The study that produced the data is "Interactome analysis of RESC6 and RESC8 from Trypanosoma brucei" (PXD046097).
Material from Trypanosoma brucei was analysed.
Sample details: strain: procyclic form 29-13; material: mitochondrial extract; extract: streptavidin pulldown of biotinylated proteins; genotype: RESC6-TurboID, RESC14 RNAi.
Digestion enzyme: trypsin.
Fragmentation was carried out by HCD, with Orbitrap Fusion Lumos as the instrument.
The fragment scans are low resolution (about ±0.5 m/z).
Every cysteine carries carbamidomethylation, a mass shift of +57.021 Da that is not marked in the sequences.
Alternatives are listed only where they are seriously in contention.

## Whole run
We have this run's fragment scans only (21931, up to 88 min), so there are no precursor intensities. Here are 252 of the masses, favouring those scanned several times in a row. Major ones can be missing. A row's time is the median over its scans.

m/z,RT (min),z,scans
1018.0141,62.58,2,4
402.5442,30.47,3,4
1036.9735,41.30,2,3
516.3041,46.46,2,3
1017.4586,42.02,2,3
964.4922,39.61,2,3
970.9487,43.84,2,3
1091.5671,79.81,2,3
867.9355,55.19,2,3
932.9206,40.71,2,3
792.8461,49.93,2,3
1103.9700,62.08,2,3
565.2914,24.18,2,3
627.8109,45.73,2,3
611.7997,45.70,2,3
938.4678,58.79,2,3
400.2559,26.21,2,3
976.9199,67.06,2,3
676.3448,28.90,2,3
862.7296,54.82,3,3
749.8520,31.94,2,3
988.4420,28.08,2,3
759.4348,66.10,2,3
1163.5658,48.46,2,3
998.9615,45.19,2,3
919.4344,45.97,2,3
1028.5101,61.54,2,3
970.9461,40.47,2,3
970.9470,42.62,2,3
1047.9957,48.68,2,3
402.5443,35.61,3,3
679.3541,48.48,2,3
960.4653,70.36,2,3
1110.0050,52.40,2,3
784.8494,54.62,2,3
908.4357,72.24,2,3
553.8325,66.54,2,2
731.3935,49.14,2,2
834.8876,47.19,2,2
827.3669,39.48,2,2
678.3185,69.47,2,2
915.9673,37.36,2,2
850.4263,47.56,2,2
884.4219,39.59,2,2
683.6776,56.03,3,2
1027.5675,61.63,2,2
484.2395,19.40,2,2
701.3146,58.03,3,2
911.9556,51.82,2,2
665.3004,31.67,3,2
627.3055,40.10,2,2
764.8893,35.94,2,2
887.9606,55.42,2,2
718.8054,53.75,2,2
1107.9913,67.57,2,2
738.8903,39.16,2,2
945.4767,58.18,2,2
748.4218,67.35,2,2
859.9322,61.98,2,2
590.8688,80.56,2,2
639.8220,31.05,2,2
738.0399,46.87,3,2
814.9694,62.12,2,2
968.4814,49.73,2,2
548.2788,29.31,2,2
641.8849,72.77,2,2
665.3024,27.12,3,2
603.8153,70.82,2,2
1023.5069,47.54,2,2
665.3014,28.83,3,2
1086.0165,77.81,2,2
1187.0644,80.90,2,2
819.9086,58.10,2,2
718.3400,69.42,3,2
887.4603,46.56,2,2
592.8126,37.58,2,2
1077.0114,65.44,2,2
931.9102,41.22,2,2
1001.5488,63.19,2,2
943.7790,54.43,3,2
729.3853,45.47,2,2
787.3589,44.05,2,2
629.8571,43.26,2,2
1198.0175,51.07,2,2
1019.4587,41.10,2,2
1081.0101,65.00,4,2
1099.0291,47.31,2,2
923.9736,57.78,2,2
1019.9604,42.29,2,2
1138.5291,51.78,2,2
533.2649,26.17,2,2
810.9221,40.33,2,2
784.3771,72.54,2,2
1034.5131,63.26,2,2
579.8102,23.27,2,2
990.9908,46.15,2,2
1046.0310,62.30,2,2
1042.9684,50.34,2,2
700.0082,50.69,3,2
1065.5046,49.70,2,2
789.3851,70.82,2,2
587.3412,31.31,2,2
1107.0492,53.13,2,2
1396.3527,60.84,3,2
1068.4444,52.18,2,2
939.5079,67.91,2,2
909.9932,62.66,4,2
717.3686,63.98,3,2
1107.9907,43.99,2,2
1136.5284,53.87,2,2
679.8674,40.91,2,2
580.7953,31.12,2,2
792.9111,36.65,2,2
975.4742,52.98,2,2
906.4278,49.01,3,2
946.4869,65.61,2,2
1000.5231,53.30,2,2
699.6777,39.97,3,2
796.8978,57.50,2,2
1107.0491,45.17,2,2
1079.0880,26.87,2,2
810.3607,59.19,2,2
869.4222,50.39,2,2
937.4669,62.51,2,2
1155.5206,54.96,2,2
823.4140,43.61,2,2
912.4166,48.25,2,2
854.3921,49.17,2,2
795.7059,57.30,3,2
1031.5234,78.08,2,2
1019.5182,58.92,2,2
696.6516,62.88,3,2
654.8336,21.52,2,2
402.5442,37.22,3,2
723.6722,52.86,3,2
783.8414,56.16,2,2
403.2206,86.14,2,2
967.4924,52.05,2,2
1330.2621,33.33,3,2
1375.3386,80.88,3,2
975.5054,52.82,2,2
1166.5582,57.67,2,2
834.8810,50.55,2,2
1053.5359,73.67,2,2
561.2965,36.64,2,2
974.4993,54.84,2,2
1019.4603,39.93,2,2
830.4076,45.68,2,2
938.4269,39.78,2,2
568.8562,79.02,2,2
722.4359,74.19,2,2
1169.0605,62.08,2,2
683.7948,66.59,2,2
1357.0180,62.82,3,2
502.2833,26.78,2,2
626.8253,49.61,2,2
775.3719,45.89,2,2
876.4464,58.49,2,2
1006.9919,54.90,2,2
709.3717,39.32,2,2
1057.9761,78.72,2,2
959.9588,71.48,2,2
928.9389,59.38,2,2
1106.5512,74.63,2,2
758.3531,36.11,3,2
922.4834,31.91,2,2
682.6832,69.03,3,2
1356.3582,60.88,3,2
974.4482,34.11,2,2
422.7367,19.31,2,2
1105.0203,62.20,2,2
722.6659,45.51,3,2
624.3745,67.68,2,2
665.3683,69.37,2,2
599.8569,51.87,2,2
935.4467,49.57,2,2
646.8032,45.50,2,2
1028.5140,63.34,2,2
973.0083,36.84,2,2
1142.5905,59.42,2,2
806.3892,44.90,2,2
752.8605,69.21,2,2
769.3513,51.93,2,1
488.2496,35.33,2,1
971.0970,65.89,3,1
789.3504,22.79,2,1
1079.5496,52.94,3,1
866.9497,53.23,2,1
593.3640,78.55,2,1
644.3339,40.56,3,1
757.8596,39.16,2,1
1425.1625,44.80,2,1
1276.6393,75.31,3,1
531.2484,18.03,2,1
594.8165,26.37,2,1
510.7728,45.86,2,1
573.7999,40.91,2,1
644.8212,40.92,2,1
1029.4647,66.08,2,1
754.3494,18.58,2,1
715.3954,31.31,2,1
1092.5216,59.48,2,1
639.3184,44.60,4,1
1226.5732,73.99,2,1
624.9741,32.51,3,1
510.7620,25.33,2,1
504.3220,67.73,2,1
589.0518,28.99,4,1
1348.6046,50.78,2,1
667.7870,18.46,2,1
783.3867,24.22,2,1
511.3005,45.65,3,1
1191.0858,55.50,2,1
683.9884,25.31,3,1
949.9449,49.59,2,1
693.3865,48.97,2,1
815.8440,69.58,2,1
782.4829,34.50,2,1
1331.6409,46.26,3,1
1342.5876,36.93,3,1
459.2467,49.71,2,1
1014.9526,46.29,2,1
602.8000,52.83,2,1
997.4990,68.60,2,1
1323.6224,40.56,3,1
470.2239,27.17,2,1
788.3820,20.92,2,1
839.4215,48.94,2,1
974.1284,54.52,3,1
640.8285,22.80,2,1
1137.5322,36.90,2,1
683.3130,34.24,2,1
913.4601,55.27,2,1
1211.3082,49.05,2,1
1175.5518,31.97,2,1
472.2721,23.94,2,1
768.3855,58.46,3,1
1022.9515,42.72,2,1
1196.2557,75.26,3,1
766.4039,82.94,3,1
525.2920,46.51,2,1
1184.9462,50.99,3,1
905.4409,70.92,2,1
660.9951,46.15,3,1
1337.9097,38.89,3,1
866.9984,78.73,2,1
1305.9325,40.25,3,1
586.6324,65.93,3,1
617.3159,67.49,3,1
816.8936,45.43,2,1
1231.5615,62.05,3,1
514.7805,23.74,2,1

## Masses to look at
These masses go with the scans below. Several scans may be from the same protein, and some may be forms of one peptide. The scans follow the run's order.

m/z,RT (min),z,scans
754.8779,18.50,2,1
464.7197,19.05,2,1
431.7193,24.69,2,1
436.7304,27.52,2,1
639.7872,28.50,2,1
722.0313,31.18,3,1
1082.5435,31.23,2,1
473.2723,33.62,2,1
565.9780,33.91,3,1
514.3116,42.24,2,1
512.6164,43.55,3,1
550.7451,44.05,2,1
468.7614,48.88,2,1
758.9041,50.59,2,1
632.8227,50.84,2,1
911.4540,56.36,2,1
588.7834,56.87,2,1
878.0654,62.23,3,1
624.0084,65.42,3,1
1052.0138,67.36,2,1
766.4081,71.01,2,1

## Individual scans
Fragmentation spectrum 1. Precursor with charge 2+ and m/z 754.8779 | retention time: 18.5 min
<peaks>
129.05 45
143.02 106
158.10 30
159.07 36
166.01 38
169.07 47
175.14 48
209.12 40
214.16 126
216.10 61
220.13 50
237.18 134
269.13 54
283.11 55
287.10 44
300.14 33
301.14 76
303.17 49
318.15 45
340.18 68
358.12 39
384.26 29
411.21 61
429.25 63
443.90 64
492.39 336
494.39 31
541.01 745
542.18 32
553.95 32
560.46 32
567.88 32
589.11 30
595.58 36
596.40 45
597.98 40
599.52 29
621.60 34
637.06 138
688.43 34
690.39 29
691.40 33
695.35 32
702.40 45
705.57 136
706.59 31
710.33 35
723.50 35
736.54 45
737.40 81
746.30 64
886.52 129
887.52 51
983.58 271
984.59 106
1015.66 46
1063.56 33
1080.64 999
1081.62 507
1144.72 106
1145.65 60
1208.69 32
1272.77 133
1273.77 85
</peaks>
Peptide: AAASQPPPTQQEQR - almost certain
Source protein: NADH dehydrogenase [ubiquinone] flavoprotein 1, mitochondrial (Tb05.29K2.470, Q57VW8)
Fragment assignments: y9 at 1080.64; y9^2+ at 541.01; y9 iso1 at 1081.62; y8^2+ at 492.39; y8 at 983.58; y7 at 886.52; b3 at 214.16; y8 iso1 at 984.59; b2 at 143.02; b4 at 301.14; y7^2+ at 443.90; b5 at 429.25; b5-H2O at 411.21; b4-H2O at 283.11; y7 iso1 at 887.52; y2 at 303.17; y1 at 175.14; b8-H2O at 702.40; y5 at 688.43; y9-NH3 at 1063.56; y10 at 1208.69; y4 at 560.46; y1-NH3 at 158.10

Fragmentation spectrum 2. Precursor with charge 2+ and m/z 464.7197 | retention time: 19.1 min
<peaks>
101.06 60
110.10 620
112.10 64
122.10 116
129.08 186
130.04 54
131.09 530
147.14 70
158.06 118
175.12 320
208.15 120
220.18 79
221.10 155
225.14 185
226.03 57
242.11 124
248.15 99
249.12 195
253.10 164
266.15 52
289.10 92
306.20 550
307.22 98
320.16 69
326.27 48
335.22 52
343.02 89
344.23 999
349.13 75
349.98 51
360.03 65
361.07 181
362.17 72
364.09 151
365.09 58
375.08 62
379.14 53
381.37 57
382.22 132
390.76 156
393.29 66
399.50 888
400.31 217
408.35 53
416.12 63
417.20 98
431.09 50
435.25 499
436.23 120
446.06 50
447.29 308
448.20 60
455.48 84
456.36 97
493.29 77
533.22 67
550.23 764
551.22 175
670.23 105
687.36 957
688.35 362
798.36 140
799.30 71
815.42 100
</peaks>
Peptide: LQHDEMR - almost certain
Source protein: Uncharacterized protein (Tb08.5H5.480, Q57UJ2)
Fragment assignments: y5^2+ at 344.23; y5 at 687.36; y4 at 550.23; imm(H) at 110.10; y2 at 306.20; y3 at 435.25; y5 iso1 at 688.35; y1 at 175.12; b2-NH3 at 225.14; y4 iso1 at 551.22; y6-NH3 at 798.36; b2 at 242.11; y3 iso1 at 436.23; y1-NH3 at 158.06; y5-NH3 at 670.23; y6 at 815.42; y3-H2O at 417.20; y2-NH3 at 289.10; y6-NH3 iso1 at 799.30; y4-NH3 at 533.22; b3 at 379.14; y6^2+ at 408.35

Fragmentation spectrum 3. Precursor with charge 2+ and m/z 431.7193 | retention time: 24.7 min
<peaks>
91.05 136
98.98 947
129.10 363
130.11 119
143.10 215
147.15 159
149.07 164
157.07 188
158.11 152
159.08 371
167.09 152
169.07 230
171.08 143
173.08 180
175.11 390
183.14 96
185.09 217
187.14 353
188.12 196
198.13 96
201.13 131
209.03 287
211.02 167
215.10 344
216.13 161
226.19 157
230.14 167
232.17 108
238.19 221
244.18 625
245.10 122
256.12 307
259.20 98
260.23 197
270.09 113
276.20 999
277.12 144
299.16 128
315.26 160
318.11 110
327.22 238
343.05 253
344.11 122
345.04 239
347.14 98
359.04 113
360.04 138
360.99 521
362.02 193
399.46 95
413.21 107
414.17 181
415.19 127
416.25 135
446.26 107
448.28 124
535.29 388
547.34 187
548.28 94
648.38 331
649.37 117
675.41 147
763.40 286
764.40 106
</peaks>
Peptide: VDLSGDTR - highly likely
Source protein: Kinetoplast polyadenylation/uridylation factor 2 (Tb11.01.5980, Q381Z9)
Fragment assignments: y2 at 276.20; y1 at 175.11; y5 at 535.29; a2 at 187.14; b2 at 215.10; y6 at 648.38; y7 at 763.40; y4 at 448.28; y6 iso1 at 649.37; y7 iso1 at 764.40; y2-NH3 or y5-H2O^2+ at 259.20

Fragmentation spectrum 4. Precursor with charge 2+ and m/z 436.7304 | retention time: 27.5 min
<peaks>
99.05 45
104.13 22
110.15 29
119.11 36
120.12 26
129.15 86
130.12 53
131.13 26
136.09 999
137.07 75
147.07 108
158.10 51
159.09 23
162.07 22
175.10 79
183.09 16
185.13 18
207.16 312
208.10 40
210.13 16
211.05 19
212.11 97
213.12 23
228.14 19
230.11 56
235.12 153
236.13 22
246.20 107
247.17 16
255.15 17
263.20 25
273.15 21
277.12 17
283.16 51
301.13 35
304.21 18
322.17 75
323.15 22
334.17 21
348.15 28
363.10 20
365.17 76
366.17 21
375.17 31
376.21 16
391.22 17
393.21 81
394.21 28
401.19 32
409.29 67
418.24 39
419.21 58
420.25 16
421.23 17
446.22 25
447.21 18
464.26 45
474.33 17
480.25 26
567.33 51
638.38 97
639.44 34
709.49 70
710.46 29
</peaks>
Peptide: YAASAYVK - almost certain
Source protein: Uncharacterized protein (Tb08.5H5.480, Q57UJ2)
Fragment assignments: a2 at 207.16; b2 at 235.12; y1 at 147.07; y2 at 246.20; y6 at 638.38; y1-H2O at 129.15; b4 at 393.21; a4 at 365.17; y7 at 709.49; y3 at 409.29; y5 at 567.33; b5 at 464.26; y6 iso1 at 639.44; b4-H2O at 375.17; y7 iso1 at 710.46; b4 iso1 at 394.21; y4 at 480.25; b5-H2O at 446.22

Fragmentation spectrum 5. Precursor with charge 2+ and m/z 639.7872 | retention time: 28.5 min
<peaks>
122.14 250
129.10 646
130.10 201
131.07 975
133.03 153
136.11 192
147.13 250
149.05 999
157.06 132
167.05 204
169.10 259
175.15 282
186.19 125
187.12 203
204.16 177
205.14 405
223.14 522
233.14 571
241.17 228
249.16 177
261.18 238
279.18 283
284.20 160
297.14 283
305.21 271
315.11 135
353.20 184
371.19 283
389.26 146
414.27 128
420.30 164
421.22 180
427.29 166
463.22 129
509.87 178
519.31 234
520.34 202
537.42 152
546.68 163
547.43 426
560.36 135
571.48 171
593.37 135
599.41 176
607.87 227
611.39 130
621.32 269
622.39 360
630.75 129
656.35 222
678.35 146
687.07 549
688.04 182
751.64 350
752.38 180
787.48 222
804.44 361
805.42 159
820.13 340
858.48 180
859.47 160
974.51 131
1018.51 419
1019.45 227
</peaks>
Peptide: M(+15.99)LCAMHVDTGK - almost certain
Source protein: Uncharacterized protein (Tb08.5H5.480, Q57UJ2)
Fragment assignments: y1-H2O at 129.10; a2 at 233.14; y9 at 1018.51; y3 at 305.21; y1 at 147.13; b2 at 261.18; y5 at 519.31; y9 iso1 at 1019.45; y6 at 656.35; y7 at 787.48; y2-NH3 at 187.12; b3 at 421.22; y8 at 858.48; y9^2+ at 509.87; y2 at 204.16; y4 at 420.30; b8 at 974.51; prec-H2O^2+ at 630.75; y2-H2O at 186.19

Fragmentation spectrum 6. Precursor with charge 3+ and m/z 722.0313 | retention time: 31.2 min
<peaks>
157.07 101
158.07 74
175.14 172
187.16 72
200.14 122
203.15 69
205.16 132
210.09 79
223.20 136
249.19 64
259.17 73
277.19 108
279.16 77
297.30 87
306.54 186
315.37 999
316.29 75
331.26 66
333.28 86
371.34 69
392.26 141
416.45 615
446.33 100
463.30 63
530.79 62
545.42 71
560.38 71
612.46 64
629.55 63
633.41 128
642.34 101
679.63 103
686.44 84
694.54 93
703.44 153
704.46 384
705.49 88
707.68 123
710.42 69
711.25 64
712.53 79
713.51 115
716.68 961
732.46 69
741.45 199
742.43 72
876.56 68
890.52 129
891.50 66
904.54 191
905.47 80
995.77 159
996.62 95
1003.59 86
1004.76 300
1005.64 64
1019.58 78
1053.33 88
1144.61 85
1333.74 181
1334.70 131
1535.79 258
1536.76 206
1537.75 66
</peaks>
Peptide: RQEEVVYVTNDSDQGLRR - almost certain
Source protein: Uncharacterized protein (Tb08.5H5.480, Q57UJ2)
Fragment assignments: y5^2+ at 315.37; y7^2+ at 416.45; y17^2+ at 1004.76; b13 at 1535.79; b13 iso1 at 1536.76; b6 at 741.45; b7 at 904.54; b11 at 1333.74; y1 at 175.14; b17^2+ or y17-H2O^2+ at 995.77; y12-H2O^2+ at 703.44; b11 iso1 at 1334.70; a6 at 713.51; b5 at 642.34; b8 at 1003.59; y10-NH3 at 1144.61; b7 iso1 at 905.47; y12^2+ at 712.53; b6 iso1 at 742.43; b6^2+ at 371.34; y2 at 331.26; y5-NH3 at 612.46; y5 at 629.55; y9^2+ at 530.79

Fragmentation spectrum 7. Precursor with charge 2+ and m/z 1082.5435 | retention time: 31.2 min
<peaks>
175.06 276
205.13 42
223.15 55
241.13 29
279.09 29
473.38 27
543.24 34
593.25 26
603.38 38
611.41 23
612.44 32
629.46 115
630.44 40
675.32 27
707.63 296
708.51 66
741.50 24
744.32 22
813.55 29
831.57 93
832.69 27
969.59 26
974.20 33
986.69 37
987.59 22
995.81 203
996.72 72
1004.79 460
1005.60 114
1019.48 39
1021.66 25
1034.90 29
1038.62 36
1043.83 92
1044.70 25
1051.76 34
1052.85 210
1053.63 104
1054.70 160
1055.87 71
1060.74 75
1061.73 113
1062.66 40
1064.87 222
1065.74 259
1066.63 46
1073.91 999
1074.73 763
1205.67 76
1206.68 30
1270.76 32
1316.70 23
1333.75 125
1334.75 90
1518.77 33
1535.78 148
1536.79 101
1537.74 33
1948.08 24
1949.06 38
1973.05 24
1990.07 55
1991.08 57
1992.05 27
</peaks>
The same neutral mass as scan 6, at another charge and at about the same time. Shared peaks include scan 6's b6, b11, b13, y1, y5 and y17^2+.
Peptide: RQEEVVYVTNDSDQGLRR - almost certain
Source protein: Uncharacterized protein (Tb08.5H5.480, Q57UJ2)
Fragment assignments: prec-H2O^2+ at 1073.91; y17^2+ at 1004.79; y1 at 175.06; b17^2+ or y17-H2O^2+ at 995.81; b13 at 1535.78; b11 at 1333.75; y5 at 629.46; b13 iso1 at 1536.79; y7 at 831.57; b11 iso1 at 1334.75; y9 at 1060.74; y5 iso1 at 630.44; b4 at 543.24; b13-NH3 at 1518.77; y5-NH3 at 612.44; y7-H2O at 813.55; y7 iso1 at 832.69; b17-NH3 at 1973.05; b6 at 741.50; b11-NH3 at 1316.70; y5-H2O at 611.41

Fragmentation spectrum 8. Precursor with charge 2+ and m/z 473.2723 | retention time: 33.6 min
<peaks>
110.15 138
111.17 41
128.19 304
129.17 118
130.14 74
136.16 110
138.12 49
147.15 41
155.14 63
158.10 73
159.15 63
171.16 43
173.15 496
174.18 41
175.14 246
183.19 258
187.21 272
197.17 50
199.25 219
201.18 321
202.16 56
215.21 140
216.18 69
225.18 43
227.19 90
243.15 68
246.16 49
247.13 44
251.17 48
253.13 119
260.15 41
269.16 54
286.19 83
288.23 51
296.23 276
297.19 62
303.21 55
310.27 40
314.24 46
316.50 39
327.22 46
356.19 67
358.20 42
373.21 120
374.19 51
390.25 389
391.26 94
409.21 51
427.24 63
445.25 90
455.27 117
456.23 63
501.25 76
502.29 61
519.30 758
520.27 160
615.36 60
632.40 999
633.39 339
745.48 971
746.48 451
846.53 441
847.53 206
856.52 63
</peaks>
Peptide: VTLLESQR - almost certain
Source protein: Uncharacterized protein (Tb08.5H5.480, Q57UJ2)
Fragment assignments: y5 at 632.40; y6 at 745.48; y4 at 519.30; a2 at 173.15; y6 iso1 at 746.48; y7 at 846.53; y3 at 390.25; y5 iso1 at 633.39; b2 at 201.18; b3-H2O at 296.23; b2-H2O at 183.19; y1 at 175.14; y7 iso1 at 847.53; y4 iso1 at 520.27; y3-NH3 or y6^2+ at 373.21; y3 iso1 at 391.26; a3 or y2-NH3 at 286.19; y4-H2O at 501.25; y1-NH3 at 158.10; b4 at 427.24; y2 at 303.21; b3 at 314.24; y4^2+ at 260.15

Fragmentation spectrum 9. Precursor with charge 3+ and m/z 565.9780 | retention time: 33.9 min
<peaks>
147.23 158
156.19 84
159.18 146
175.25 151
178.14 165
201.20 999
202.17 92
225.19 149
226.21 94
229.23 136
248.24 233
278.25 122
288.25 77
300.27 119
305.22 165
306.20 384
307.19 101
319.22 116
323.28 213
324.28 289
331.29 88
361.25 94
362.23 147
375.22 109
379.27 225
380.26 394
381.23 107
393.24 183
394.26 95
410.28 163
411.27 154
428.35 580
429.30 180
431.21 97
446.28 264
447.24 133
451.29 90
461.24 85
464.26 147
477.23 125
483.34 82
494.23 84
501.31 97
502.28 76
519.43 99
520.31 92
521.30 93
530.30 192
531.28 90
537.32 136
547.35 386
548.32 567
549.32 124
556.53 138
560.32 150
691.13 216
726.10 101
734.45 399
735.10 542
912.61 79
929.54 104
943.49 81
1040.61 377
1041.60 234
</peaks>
Peptide: DISGPRPGNFVKPPSK - almost certain
Source protein: Uncharacterized protein (Tb08.5H5.480, Q57UJ2)
Fragment assignments: a2 at 201.20; y4 at 428.35; y14^2+ at 734.45; y8^3+ at 306.20; y13^2+ at 691.13; y4 iso1 at 429.30; y1 at 147.23; prec-H2O^3+ at 560.32; b7^2+ at 362.23; y5 at 556.53; b2 at 229.23; b10^2+ at 521.30; y3 at 331.29; y13^3+ at 461.24; a3 at 288.25

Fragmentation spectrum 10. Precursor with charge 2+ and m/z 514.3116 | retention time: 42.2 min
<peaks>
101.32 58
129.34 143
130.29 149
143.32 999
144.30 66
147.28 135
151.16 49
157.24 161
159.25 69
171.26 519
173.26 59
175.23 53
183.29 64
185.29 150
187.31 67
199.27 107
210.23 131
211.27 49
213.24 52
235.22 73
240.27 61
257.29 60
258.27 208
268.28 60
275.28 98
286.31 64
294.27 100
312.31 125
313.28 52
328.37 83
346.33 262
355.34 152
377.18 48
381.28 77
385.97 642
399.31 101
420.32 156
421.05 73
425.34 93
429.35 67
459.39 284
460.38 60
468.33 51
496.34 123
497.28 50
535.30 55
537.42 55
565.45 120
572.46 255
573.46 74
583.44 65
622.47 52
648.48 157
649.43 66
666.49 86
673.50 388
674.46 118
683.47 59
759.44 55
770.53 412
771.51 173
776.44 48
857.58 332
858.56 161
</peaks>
Peptide: GISPTLLAQK - almost certain
Source protein: Uncharacterized protein (Tb08.5H5.480, Q57UJ2)
Fragment assignments: a2 at 143.32; y7^2+ at 385.97; b2 at 171.26; y7 at 770.53; y6 at 673.50; y8 at 857.58; y4 at 459.39; y3 at 346.33; y5 at 572.46; b3 at 258.27; y7 iso1 at 771.51; y8 iso1 at 858.56; b4 at 355.34; y1 at 147.28; y6 iso1 at 674.46; y2 at 275.28; y3-H2O or y6-H2O^2+ at 328.37; y5 iso1 at 573.46; y8^2+ at 429.35; b3-H2O at 240.27; y4 iso1 at 460.38; y2-H2O at 257.29

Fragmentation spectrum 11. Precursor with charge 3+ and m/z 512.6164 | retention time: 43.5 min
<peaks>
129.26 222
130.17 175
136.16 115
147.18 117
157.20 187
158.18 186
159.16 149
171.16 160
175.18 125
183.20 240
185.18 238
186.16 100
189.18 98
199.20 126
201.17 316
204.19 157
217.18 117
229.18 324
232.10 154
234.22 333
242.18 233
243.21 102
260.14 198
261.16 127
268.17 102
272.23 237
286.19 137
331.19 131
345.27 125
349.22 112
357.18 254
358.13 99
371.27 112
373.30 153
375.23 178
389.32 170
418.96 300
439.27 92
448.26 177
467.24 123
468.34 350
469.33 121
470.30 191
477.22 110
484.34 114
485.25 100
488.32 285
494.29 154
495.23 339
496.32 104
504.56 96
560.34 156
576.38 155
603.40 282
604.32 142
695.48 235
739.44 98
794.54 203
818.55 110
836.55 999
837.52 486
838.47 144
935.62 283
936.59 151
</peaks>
Peptide: LDTSAIVPYKVDSK - almost certain
Source protein: Uncharacterized protein (Tb08.5H5.480, Q57UJ2)
Fragment assignments: y7 at 836.55; y7 iso1 at 837.52; y8^2+ at 468.34; y2 at 234.22; b2 at 229.18; a2 at 201.17; y7^2+ at 418.96; b5 at 488.32; y8 at 935.62; b13^2+ at 695.48; b5-H2O at 470.30; y4 at 448.26; a4 at 389.32; y10^2+ at 560.34; y5 at 576.38; y8 iso1 at 936.59; y3-H2O at 331.19; y3^2+ at 175.18; y2-NH3 at 217.18; y1 at 147.18; imm(Y) at 136.16; y3 at 349.22; y6 at 739.44

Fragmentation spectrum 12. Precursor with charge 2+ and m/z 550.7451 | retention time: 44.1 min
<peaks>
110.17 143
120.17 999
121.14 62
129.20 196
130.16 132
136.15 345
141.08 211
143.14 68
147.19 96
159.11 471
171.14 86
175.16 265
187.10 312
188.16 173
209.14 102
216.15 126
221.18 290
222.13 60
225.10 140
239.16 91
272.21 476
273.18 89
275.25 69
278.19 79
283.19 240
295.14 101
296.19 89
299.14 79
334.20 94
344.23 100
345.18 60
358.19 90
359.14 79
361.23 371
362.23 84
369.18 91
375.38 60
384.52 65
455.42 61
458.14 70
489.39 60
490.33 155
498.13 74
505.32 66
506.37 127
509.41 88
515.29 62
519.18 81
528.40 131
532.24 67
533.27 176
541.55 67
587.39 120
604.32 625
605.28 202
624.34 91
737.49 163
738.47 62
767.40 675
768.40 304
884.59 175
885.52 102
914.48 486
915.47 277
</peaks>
Peptide: GEFYNEWR - almost certain
Source protein: NADH dehydrogenase [ubiquinone] flavoprotein 1, mitochondrial (Tb05.29K2.470, Q57VW8)
Fragment assignments: imm(F) at 120.17; y5 at 767.40; y4 at 604.32; y6 at 914.48; y2 at 361.23; imm(Y) at 136.15; b2 at 187.10; y5 iso1 at 768.40; y6 iso1 at 915.47; y1 at 175.16; y4 iso1 at 605.28; y3 at 490.33; y2-NH3 at 344.23; b3 at 334.20; y2 iso1 at 362.23; y5-H2O^2+ at 375.38

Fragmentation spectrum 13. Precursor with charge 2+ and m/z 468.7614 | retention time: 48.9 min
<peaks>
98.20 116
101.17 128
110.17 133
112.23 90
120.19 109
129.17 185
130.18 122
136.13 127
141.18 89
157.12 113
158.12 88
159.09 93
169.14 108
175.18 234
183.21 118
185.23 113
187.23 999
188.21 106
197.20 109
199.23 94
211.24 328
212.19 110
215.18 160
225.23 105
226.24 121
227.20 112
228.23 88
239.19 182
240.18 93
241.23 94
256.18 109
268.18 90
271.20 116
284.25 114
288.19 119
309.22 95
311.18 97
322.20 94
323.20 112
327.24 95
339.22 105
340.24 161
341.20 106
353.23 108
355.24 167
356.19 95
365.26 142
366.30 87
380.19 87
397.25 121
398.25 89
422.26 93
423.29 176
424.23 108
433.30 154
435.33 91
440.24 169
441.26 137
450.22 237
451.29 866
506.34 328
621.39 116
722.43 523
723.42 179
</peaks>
Peptide: TITDAFLR - almost certain
Source protein: Uncharacterized protein (Tb11.55.0016, Q386Z1)
Fragment assignments: a2 at 187.23; y6 at 722.43; y4 at 506.34; y1 at 175.18; y6 iso1 at 723.42; b2 at 215.18; y2 or a3 at 288.19; y2-NH3 at 271.20; y5 at 621.39; y1-H2O at 157.12; imm(F) at 120.19; b2-H2O at 197.20; y3 at 435.33

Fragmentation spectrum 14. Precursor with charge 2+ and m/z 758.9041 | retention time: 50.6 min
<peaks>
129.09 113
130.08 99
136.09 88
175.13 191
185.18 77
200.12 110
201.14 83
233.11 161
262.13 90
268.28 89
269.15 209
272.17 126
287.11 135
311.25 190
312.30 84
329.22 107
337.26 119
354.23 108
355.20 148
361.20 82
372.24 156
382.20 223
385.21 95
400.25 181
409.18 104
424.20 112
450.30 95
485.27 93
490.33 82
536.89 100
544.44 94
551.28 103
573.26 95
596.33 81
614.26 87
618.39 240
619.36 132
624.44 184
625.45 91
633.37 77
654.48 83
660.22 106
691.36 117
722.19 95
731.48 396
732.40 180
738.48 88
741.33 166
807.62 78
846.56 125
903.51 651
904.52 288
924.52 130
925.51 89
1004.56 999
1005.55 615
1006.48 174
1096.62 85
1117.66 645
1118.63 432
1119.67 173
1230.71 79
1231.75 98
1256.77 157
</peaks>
Peptide: AGASLLTGDIGAEVSR - almost certain
Source protein: Transmembrane protein (Tb03.48K5.720, Q582P1)
Fragment assignments: y10 at 1004.56; y9 at 903.51; y11 at 1117.66; y10 iso1 at 1005.55; y11 iso1 at 1118.63; y7 at 731.48; y9 iso1 at 904.52; y6 at 618.39; b5-H2O at 382.20; b4-H2O at 269.15; y1 at 175.13; b5 at 400.25; y7 iso1 at 732.40; a5 at 372.24; b4 at 287.11; y8 at 846.56; b2 at 129.09; b3 at 200.12; a6 at 485.27; y2 at 262.13; b7 at 614.26; y3 at 361.20; y4 at 490.33; b7-H2O at 596.33; y12 at 1230.71

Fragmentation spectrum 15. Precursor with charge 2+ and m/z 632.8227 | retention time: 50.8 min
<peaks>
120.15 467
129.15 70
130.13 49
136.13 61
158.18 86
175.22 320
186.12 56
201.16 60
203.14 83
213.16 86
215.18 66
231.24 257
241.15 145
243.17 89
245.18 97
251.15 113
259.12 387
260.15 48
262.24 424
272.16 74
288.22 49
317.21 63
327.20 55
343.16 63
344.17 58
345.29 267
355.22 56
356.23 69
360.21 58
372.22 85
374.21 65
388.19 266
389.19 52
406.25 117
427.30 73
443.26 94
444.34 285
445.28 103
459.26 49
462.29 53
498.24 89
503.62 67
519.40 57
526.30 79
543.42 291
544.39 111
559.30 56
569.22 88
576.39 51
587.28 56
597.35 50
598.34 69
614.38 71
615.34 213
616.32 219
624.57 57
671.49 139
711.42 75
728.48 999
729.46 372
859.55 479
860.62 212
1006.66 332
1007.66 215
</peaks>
Peptide: EEFMGQVVGIR - almost certain
Source protein: Uncharacterized protein (Tb08.5H5.480, Q57UJ2)
Fragment assignments: y7 at 728.48; y8 at 859.55; imm(F) at 120.15; b2 at 259.12; y7 iso1 at 729.46; y9 at 1006.66; y1 at 175.22; y5 at 543.42; y4 at 444.34; y3 at 345.29; b3-H2O at 388.19; a2 at 231.24; y9 iso1 at 1007.66; y8 iso1 at 860.62; b2-H2O at 241.15; y6 at 671.49; b3 at 406.25; y5 iso1 at 544.39; y4 iso1 at 445.28; y1-NH3 at 158.18; y5-NH3 at 526.30; y7-NH3 at 711.42; y4-NH3 at 427.30; b4-H2O at 519.40; b5-H2O at 576.39; y2 at 288.22

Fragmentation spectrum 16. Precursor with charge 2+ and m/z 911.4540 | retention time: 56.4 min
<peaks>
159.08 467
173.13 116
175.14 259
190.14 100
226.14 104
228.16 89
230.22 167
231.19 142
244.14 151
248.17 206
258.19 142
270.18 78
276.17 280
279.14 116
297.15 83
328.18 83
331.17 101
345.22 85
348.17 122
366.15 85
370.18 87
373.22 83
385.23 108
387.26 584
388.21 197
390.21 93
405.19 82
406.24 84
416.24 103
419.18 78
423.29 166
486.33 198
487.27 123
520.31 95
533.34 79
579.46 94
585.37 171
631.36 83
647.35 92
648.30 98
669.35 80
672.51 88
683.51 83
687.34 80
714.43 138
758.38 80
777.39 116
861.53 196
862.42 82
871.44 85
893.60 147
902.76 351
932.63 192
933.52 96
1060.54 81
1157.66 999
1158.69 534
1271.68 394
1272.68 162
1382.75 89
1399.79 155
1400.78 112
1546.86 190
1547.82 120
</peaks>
Peptide: QFFQNPQAFEVVPDR - almost certain
Source protein: Uncharacterized protein (Tb08.5H5.480, Q57UJ2)
Fragment assignments: y10 at 1157.66; y3 at 387.26; y10 iso1 at 1158.69; y11 at 1271.68; prec-H2O^2+ at 902.76; b2 at 276.17; y1 at 175.14; a2 at 248.17; y4 at 486.33; y3 iso1 at 388.21; y7 at 861.53; y8 at 932.63; y13 at 1546.86; y5 at 585.37; b3 at 423.29; y11 iso1 at 1272.68; y12 at 1399.79; b2-H2O at 258.19; y6 at 714.43; y13 iso1 at 1547.82; y12 iso1 at 1400.78; b5-NH3 at 648.30; y8 iso1 at 933.52; y10^2+ at 579.46; b5-H2O at 647.35; y12-NH3 at 1382.75; y3-NH3 at 370.18; b3-NH3 at 406.24; b3-H2O at 405.19; y7 iso1 at 862.42; y9 at 1060.54; b4-H2O at 533.34

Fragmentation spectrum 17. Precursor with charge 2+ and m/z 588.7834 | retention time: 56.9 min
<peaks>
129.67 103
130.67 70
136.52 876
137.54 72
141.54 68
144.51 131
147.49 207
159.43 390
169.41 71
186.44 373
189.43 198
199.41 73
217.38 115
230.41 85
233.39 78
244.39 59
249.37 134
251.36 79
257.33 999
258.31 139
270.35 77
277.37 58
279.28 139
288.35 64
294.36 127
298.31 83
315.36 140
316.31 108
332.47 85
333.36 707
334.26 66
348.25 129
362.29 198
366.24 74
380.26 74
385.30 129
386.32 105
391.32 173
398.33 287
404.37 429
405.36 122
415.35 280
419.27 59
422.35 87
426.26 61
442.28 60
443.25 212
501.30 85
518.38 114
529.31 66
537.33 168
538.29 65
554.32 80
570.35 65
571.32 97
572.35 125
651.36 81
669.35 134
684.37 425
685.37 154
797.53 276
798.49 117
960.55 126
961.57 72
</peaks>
Peptide: DTYLFDQFK - almost certain
Source protein: Uncharacterized protein (Tb08.5H5.480, Q57UJ2)
Fragment assignments: y3-H2O at 404.37; y5 at 684.37; y6 at 797.53; b3-H2O at 362.29; y4 at 537.33; y5 iso1 at 685.37; y2 at 294.36; y7 at 960.55; y3-H2O iso1 at 405.36; y6 iso1 at 798.49; b2 at 217.38; y3 at 422.35; b3 at 380.26; y7 iso1 at 961.57; y4 iso1 at 538.29; y2-NH3 at 277.37

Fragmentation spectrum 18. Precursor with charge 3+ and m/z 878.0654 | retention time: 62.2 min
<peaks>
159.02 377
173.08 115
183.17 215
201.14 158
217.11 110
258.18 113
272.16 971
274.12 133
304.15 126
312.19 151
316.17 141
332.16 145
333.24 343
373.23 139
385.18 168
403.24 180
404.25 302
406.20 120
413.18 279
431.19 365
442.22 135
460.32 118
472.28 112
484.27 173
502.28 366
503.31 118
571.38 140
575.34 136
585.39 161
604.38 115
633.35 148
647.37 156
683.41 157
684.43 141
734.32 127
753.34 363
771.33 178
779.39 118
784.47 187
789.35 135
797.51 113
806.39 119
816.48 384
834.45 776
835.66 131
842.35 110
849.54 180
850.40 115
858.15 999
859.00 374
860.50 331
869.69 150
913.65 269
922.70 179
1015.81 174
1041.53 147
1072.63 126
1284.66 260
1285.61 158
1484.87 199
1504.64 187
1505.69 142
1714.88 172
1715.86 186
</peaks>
Peptide: LSESWWEPLGYGWEQHNEEQK - almost certain
Source protein: Uncharacterized protein (Tb08.5H5.480, Q57UJ2)
Fragment assignments: y14^2+ at 858.15; imm(W) at 159.02; y12^3+ at 502.28; y3 at 404.25; y15-H2O^2+ at 913.65; y10 at 1284.66; b2-H2O at 183.17; y12 at 1504.64; y6 at 784.47; y14 iso1 at 1715.86; y15^2+ at 922.70; b6-H2O at 771.33; y16^2+ at 1015.81; y14 at 1714.88; b5-H2O at 585.39; y10 iso1 at 1285.61; b2 at 201.14; y5 at 647.37; b3-H2O at 312.19; y8 at 1041.53; y12 iso1 at 1505.69; a5 at 575.34; b6 at 789.35

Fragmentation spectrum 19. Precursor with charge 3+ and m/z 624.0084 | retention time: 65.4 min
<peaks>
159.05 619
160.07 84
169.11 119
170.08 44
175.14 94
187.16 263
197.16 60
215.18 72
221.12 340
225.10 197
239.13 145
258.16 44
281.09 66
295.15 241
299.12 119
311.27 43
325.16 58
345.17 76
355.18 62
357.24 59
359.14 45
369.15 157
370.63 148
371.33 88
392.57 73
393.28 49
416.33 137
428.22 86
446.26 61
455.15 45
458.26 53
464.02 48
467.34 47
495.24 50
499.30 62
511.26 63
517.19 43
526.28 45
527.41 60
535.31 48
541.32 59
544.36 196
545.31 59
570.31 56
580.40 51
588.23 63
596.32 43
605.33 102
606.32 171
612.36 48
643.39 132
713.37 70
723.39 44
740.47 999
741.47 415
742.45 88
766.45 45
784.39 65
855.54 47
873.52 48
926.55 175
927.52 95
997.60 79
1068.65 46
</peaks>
Peptide: TICALATAAAWPVQGLAR - almost certain
Source protein: NADH dehydrogenase [ubiquinone] flavoprotein 1, mitochondrial (Tb05.29K2.470, Q57VW8)
Fragment assignments: y7 at 740.47; imm(W) at 159.05; y7 iso1 at 741.47; a2 at 187.16; y5 at 544.36; y8 at 926.55; y4 at 416.33; y6 at 643.39; b12-H2O^2+ at 605.33; y8 iso1 at 927.52; y1 at 175.14; b4-H2O or b9-H2O^2+ at 428.22; y9 at 997.60; b2 at 215.18; b8-H2O at 784.39; y9^2+ at 499.30; b4 at 446.26; y5-NH3 at 527.41; b2-H2O at 197.16; b5-H2O at 541.32; y5 iso1 at 545.31; y11^2+ at 570.31; b9 at 873.52; y10 at 1068.65; y7-NH3 at 723.39

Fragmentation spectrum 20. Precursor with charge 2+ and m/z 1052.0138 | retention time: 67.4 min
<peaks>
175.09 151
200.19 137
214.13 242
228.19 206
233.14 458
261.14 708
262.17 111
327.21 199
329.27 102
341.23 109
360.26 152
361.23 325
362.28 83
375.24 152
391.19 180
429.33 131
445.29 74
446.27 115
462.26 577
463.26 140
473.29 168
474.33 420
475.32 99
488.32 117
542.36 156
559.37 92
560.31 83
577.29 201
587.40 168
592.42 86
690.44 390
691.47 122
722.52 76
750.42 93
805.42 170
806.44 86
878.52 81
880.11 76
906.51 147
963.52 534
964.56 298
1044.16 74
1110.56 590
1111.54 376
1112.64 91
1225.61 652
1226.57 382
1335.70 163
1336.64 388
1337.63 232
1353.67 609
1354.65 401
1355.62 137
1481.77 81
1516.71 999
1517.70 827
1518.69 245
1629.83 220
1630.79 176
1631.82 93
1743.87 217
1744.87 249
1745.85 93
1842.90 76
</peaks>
Peptide: IFVNLYQDFGTDIDSAER - highly likely
Source protein: NADH dehydrogenase [ubiquinone] flavoprotein 1, mitochondrial (Tb05.29K2.470, Q57VW8)
Fragment assignments: y13 at 1516.71; y13 iso1 at 1517.70; b2 at 261.14; y11 at 1225.61; y12 at 1353.67; y10 at 1110.56; y4 at 462.26; y9 at 963.52; a2 at 233.14; b4 at 474.33; y12 iso1 at 1354.65; y6 at 690.44; y12-NH3 at 1336.64; y11 iso1 at 1226.57; y10 iso1 at 1111.54; y9 iso1 at 964.56; y15 iso1 at 1744.87; y12-NH3 iso1 at 1337.63; y14 at 1629.83; y15 at 1743.87; y5 at 577.29; y14 iso1 at 1630.79; y7 at 805.42; b5 at 587.40; y9-H2O^2+ at 473.29; y12-H2O at 1335.70; y3 at 375.24; b3 at 360.26; y1 at 175.09; y8 at 906.51; y4 iso1 at 463.26; y6 iso1 at 691.47; a4 at 446.27; b4 iso1 at 475.32; b6 at 750.42; a5 or y5-H2O at 559.37; y7 iso1 at 806.44; b7 at 878.52; y16 at 1842.90; a6 at 722.52; y4-NH3 at 445.29

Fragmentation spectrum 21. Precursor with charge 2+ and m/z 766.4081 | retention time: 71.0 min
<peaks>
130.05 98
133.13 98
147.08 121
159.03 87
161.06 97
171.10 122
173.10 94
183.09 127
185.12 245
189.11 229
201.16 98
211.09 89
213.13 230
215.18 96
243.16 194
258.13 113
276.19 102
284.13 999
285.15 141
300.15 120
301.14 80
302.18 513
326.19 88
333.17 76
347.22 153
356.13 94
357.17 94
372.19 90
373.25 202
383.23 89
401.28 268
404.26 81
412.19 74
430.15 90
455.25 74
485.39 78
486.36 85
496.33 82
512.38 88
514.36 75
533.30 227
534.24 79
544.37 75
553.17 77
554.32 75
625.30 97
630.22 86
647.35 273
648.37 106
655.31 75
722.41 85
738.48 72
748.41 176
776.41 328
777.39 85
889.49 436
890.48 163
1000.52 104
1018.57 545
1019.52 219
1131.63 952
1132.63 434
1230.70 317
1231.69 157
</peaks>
Peptide: TSLVLELENWAEK - almost certain
Source protein: Kinetoplast polyadenylation/uridylation factor 2 (Tb11.01.5980, Q381Z9)
Fragment assignments: b3-H2O at 284.13; y9 at 1131.63; y8 at 1018.57; b3 at 302.18; y7 at 889.49; y9 iso1 at 1132.63; y6 at 776.41; y10 at 1230.70; y5 at 647.35; b4 at 401.28; b2 at 189.11; y4 at 533.30; y8 iso1 at 1019.52; a4 at 373.25; y7 iso1 at 890.48; y10 iso1 at 1231.69; y3 at 347.22; b2-H2O at 171.10; y1 at 147.08; y2-H2O at 258.13; y5 iso1 at 648.37; y8-H2O at 1000.52; y2 at 276.19; a2 at 161.06; b6-H2O at 625.30; b4-H2O at 383.23; imm(W) at 159.03; a5 at 486.36; y6 iso1 at 777.39; b5-H2O at 496.33; y4 iso1 at 534.24; b5 at 514.36; b7-H2O at 738.48

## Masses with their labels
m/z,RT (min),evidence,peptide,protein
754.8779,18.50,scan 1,AAASQPPPTQQEQR,Tb05.29K2.470
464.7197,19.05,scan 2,LQHDEMR,Tb08.5H5.480
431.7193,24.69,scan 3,VDLSGDTR,Kinetoplast polyadenylation/uridylation factor 2 (Q381Z9)
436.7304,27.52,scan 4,YAASAYVK,Tb08.5H5.480
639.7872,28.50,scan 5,M(+15.99)LCAMHVDTGK,Tb08.5H5.480
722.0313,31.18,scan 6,RQEEVVYVTNDSDQGLRR,Tb08.5H5.480
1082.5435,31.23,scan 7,RQEEVVYVTNDSDQGLRR,Tb08.5H5.480
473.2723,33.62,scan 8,VTLLESQR,Tb08.5H5.480
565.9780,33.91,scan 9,DISGPRPGNFVKPPSK,Tb08.5H5.480
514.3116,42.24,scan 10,GISPTLLAQK,Tb08.5H5.480
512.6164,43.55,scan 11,LDTSAIVPYKVDSK,Tb08.5H5.480
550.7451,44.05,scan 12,GEFYNEWR,Tb05.29K2.470
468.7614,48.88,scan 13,TITDAFLR,Uncharacterized protein (Q386Z1)
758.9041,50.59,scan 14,AGASLLTGDIGAEVSR,Tb03.48K5.720
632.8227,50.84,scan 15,EEFMGQVVGIR,Tb08.5H5.480
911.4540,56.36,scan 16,QFFQNPQAFEVVPDR,Tb08.5H5.480
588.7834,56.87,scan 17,DTYLFDQFK,Tb08.5H5.480
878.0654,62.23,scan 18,LSESWWEPLGYGWEQHNEEQK,Tb08.5H5.480
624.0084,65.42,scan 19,TICALATAAAWPVQGLAR,Tb05.29K2.470
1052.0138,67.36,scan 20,IFVNLYQDFGTDIDSAER,Tb05.29K2.470
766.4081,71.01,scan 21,TSLVLELENWAEK,Kinetoplast polyadenylation/uridylation factor 2 (Q381Z9)

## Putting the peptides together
- Scans 1, 12, 19 and 20: 4 peptides of NADH dehydrogenase [ubiquinone] flavoprotein 1, mitochondrial (Tb05.29K2.470, Q57VW8). These scans cover residues 17-30, 41-58, 161-168 and 424-441 of its 496 residues.
- Scans 2, 4, 5, 6, 7, 8, 9, 10, 11, 15, 16, 17 and 18: 12 peptides of Uncharacterized protein (Tb08.5H5.480, Q57UJ2). These scans cover residues 47-53, 256-264, 473-486, 695-705, 730-737, 740-747, 751-761, 879-893, 944-959, 965-985, 1235-1244 and 1549-1566 of its 1788 residues.
- Scans 3 and 21: 2 peptides of Kinetoplast polyadenylation/uridylation factor 2 (Tb11.01.5980, Q381Z9). These scans cover residues 135-142 and 332-344 of its 643 residues.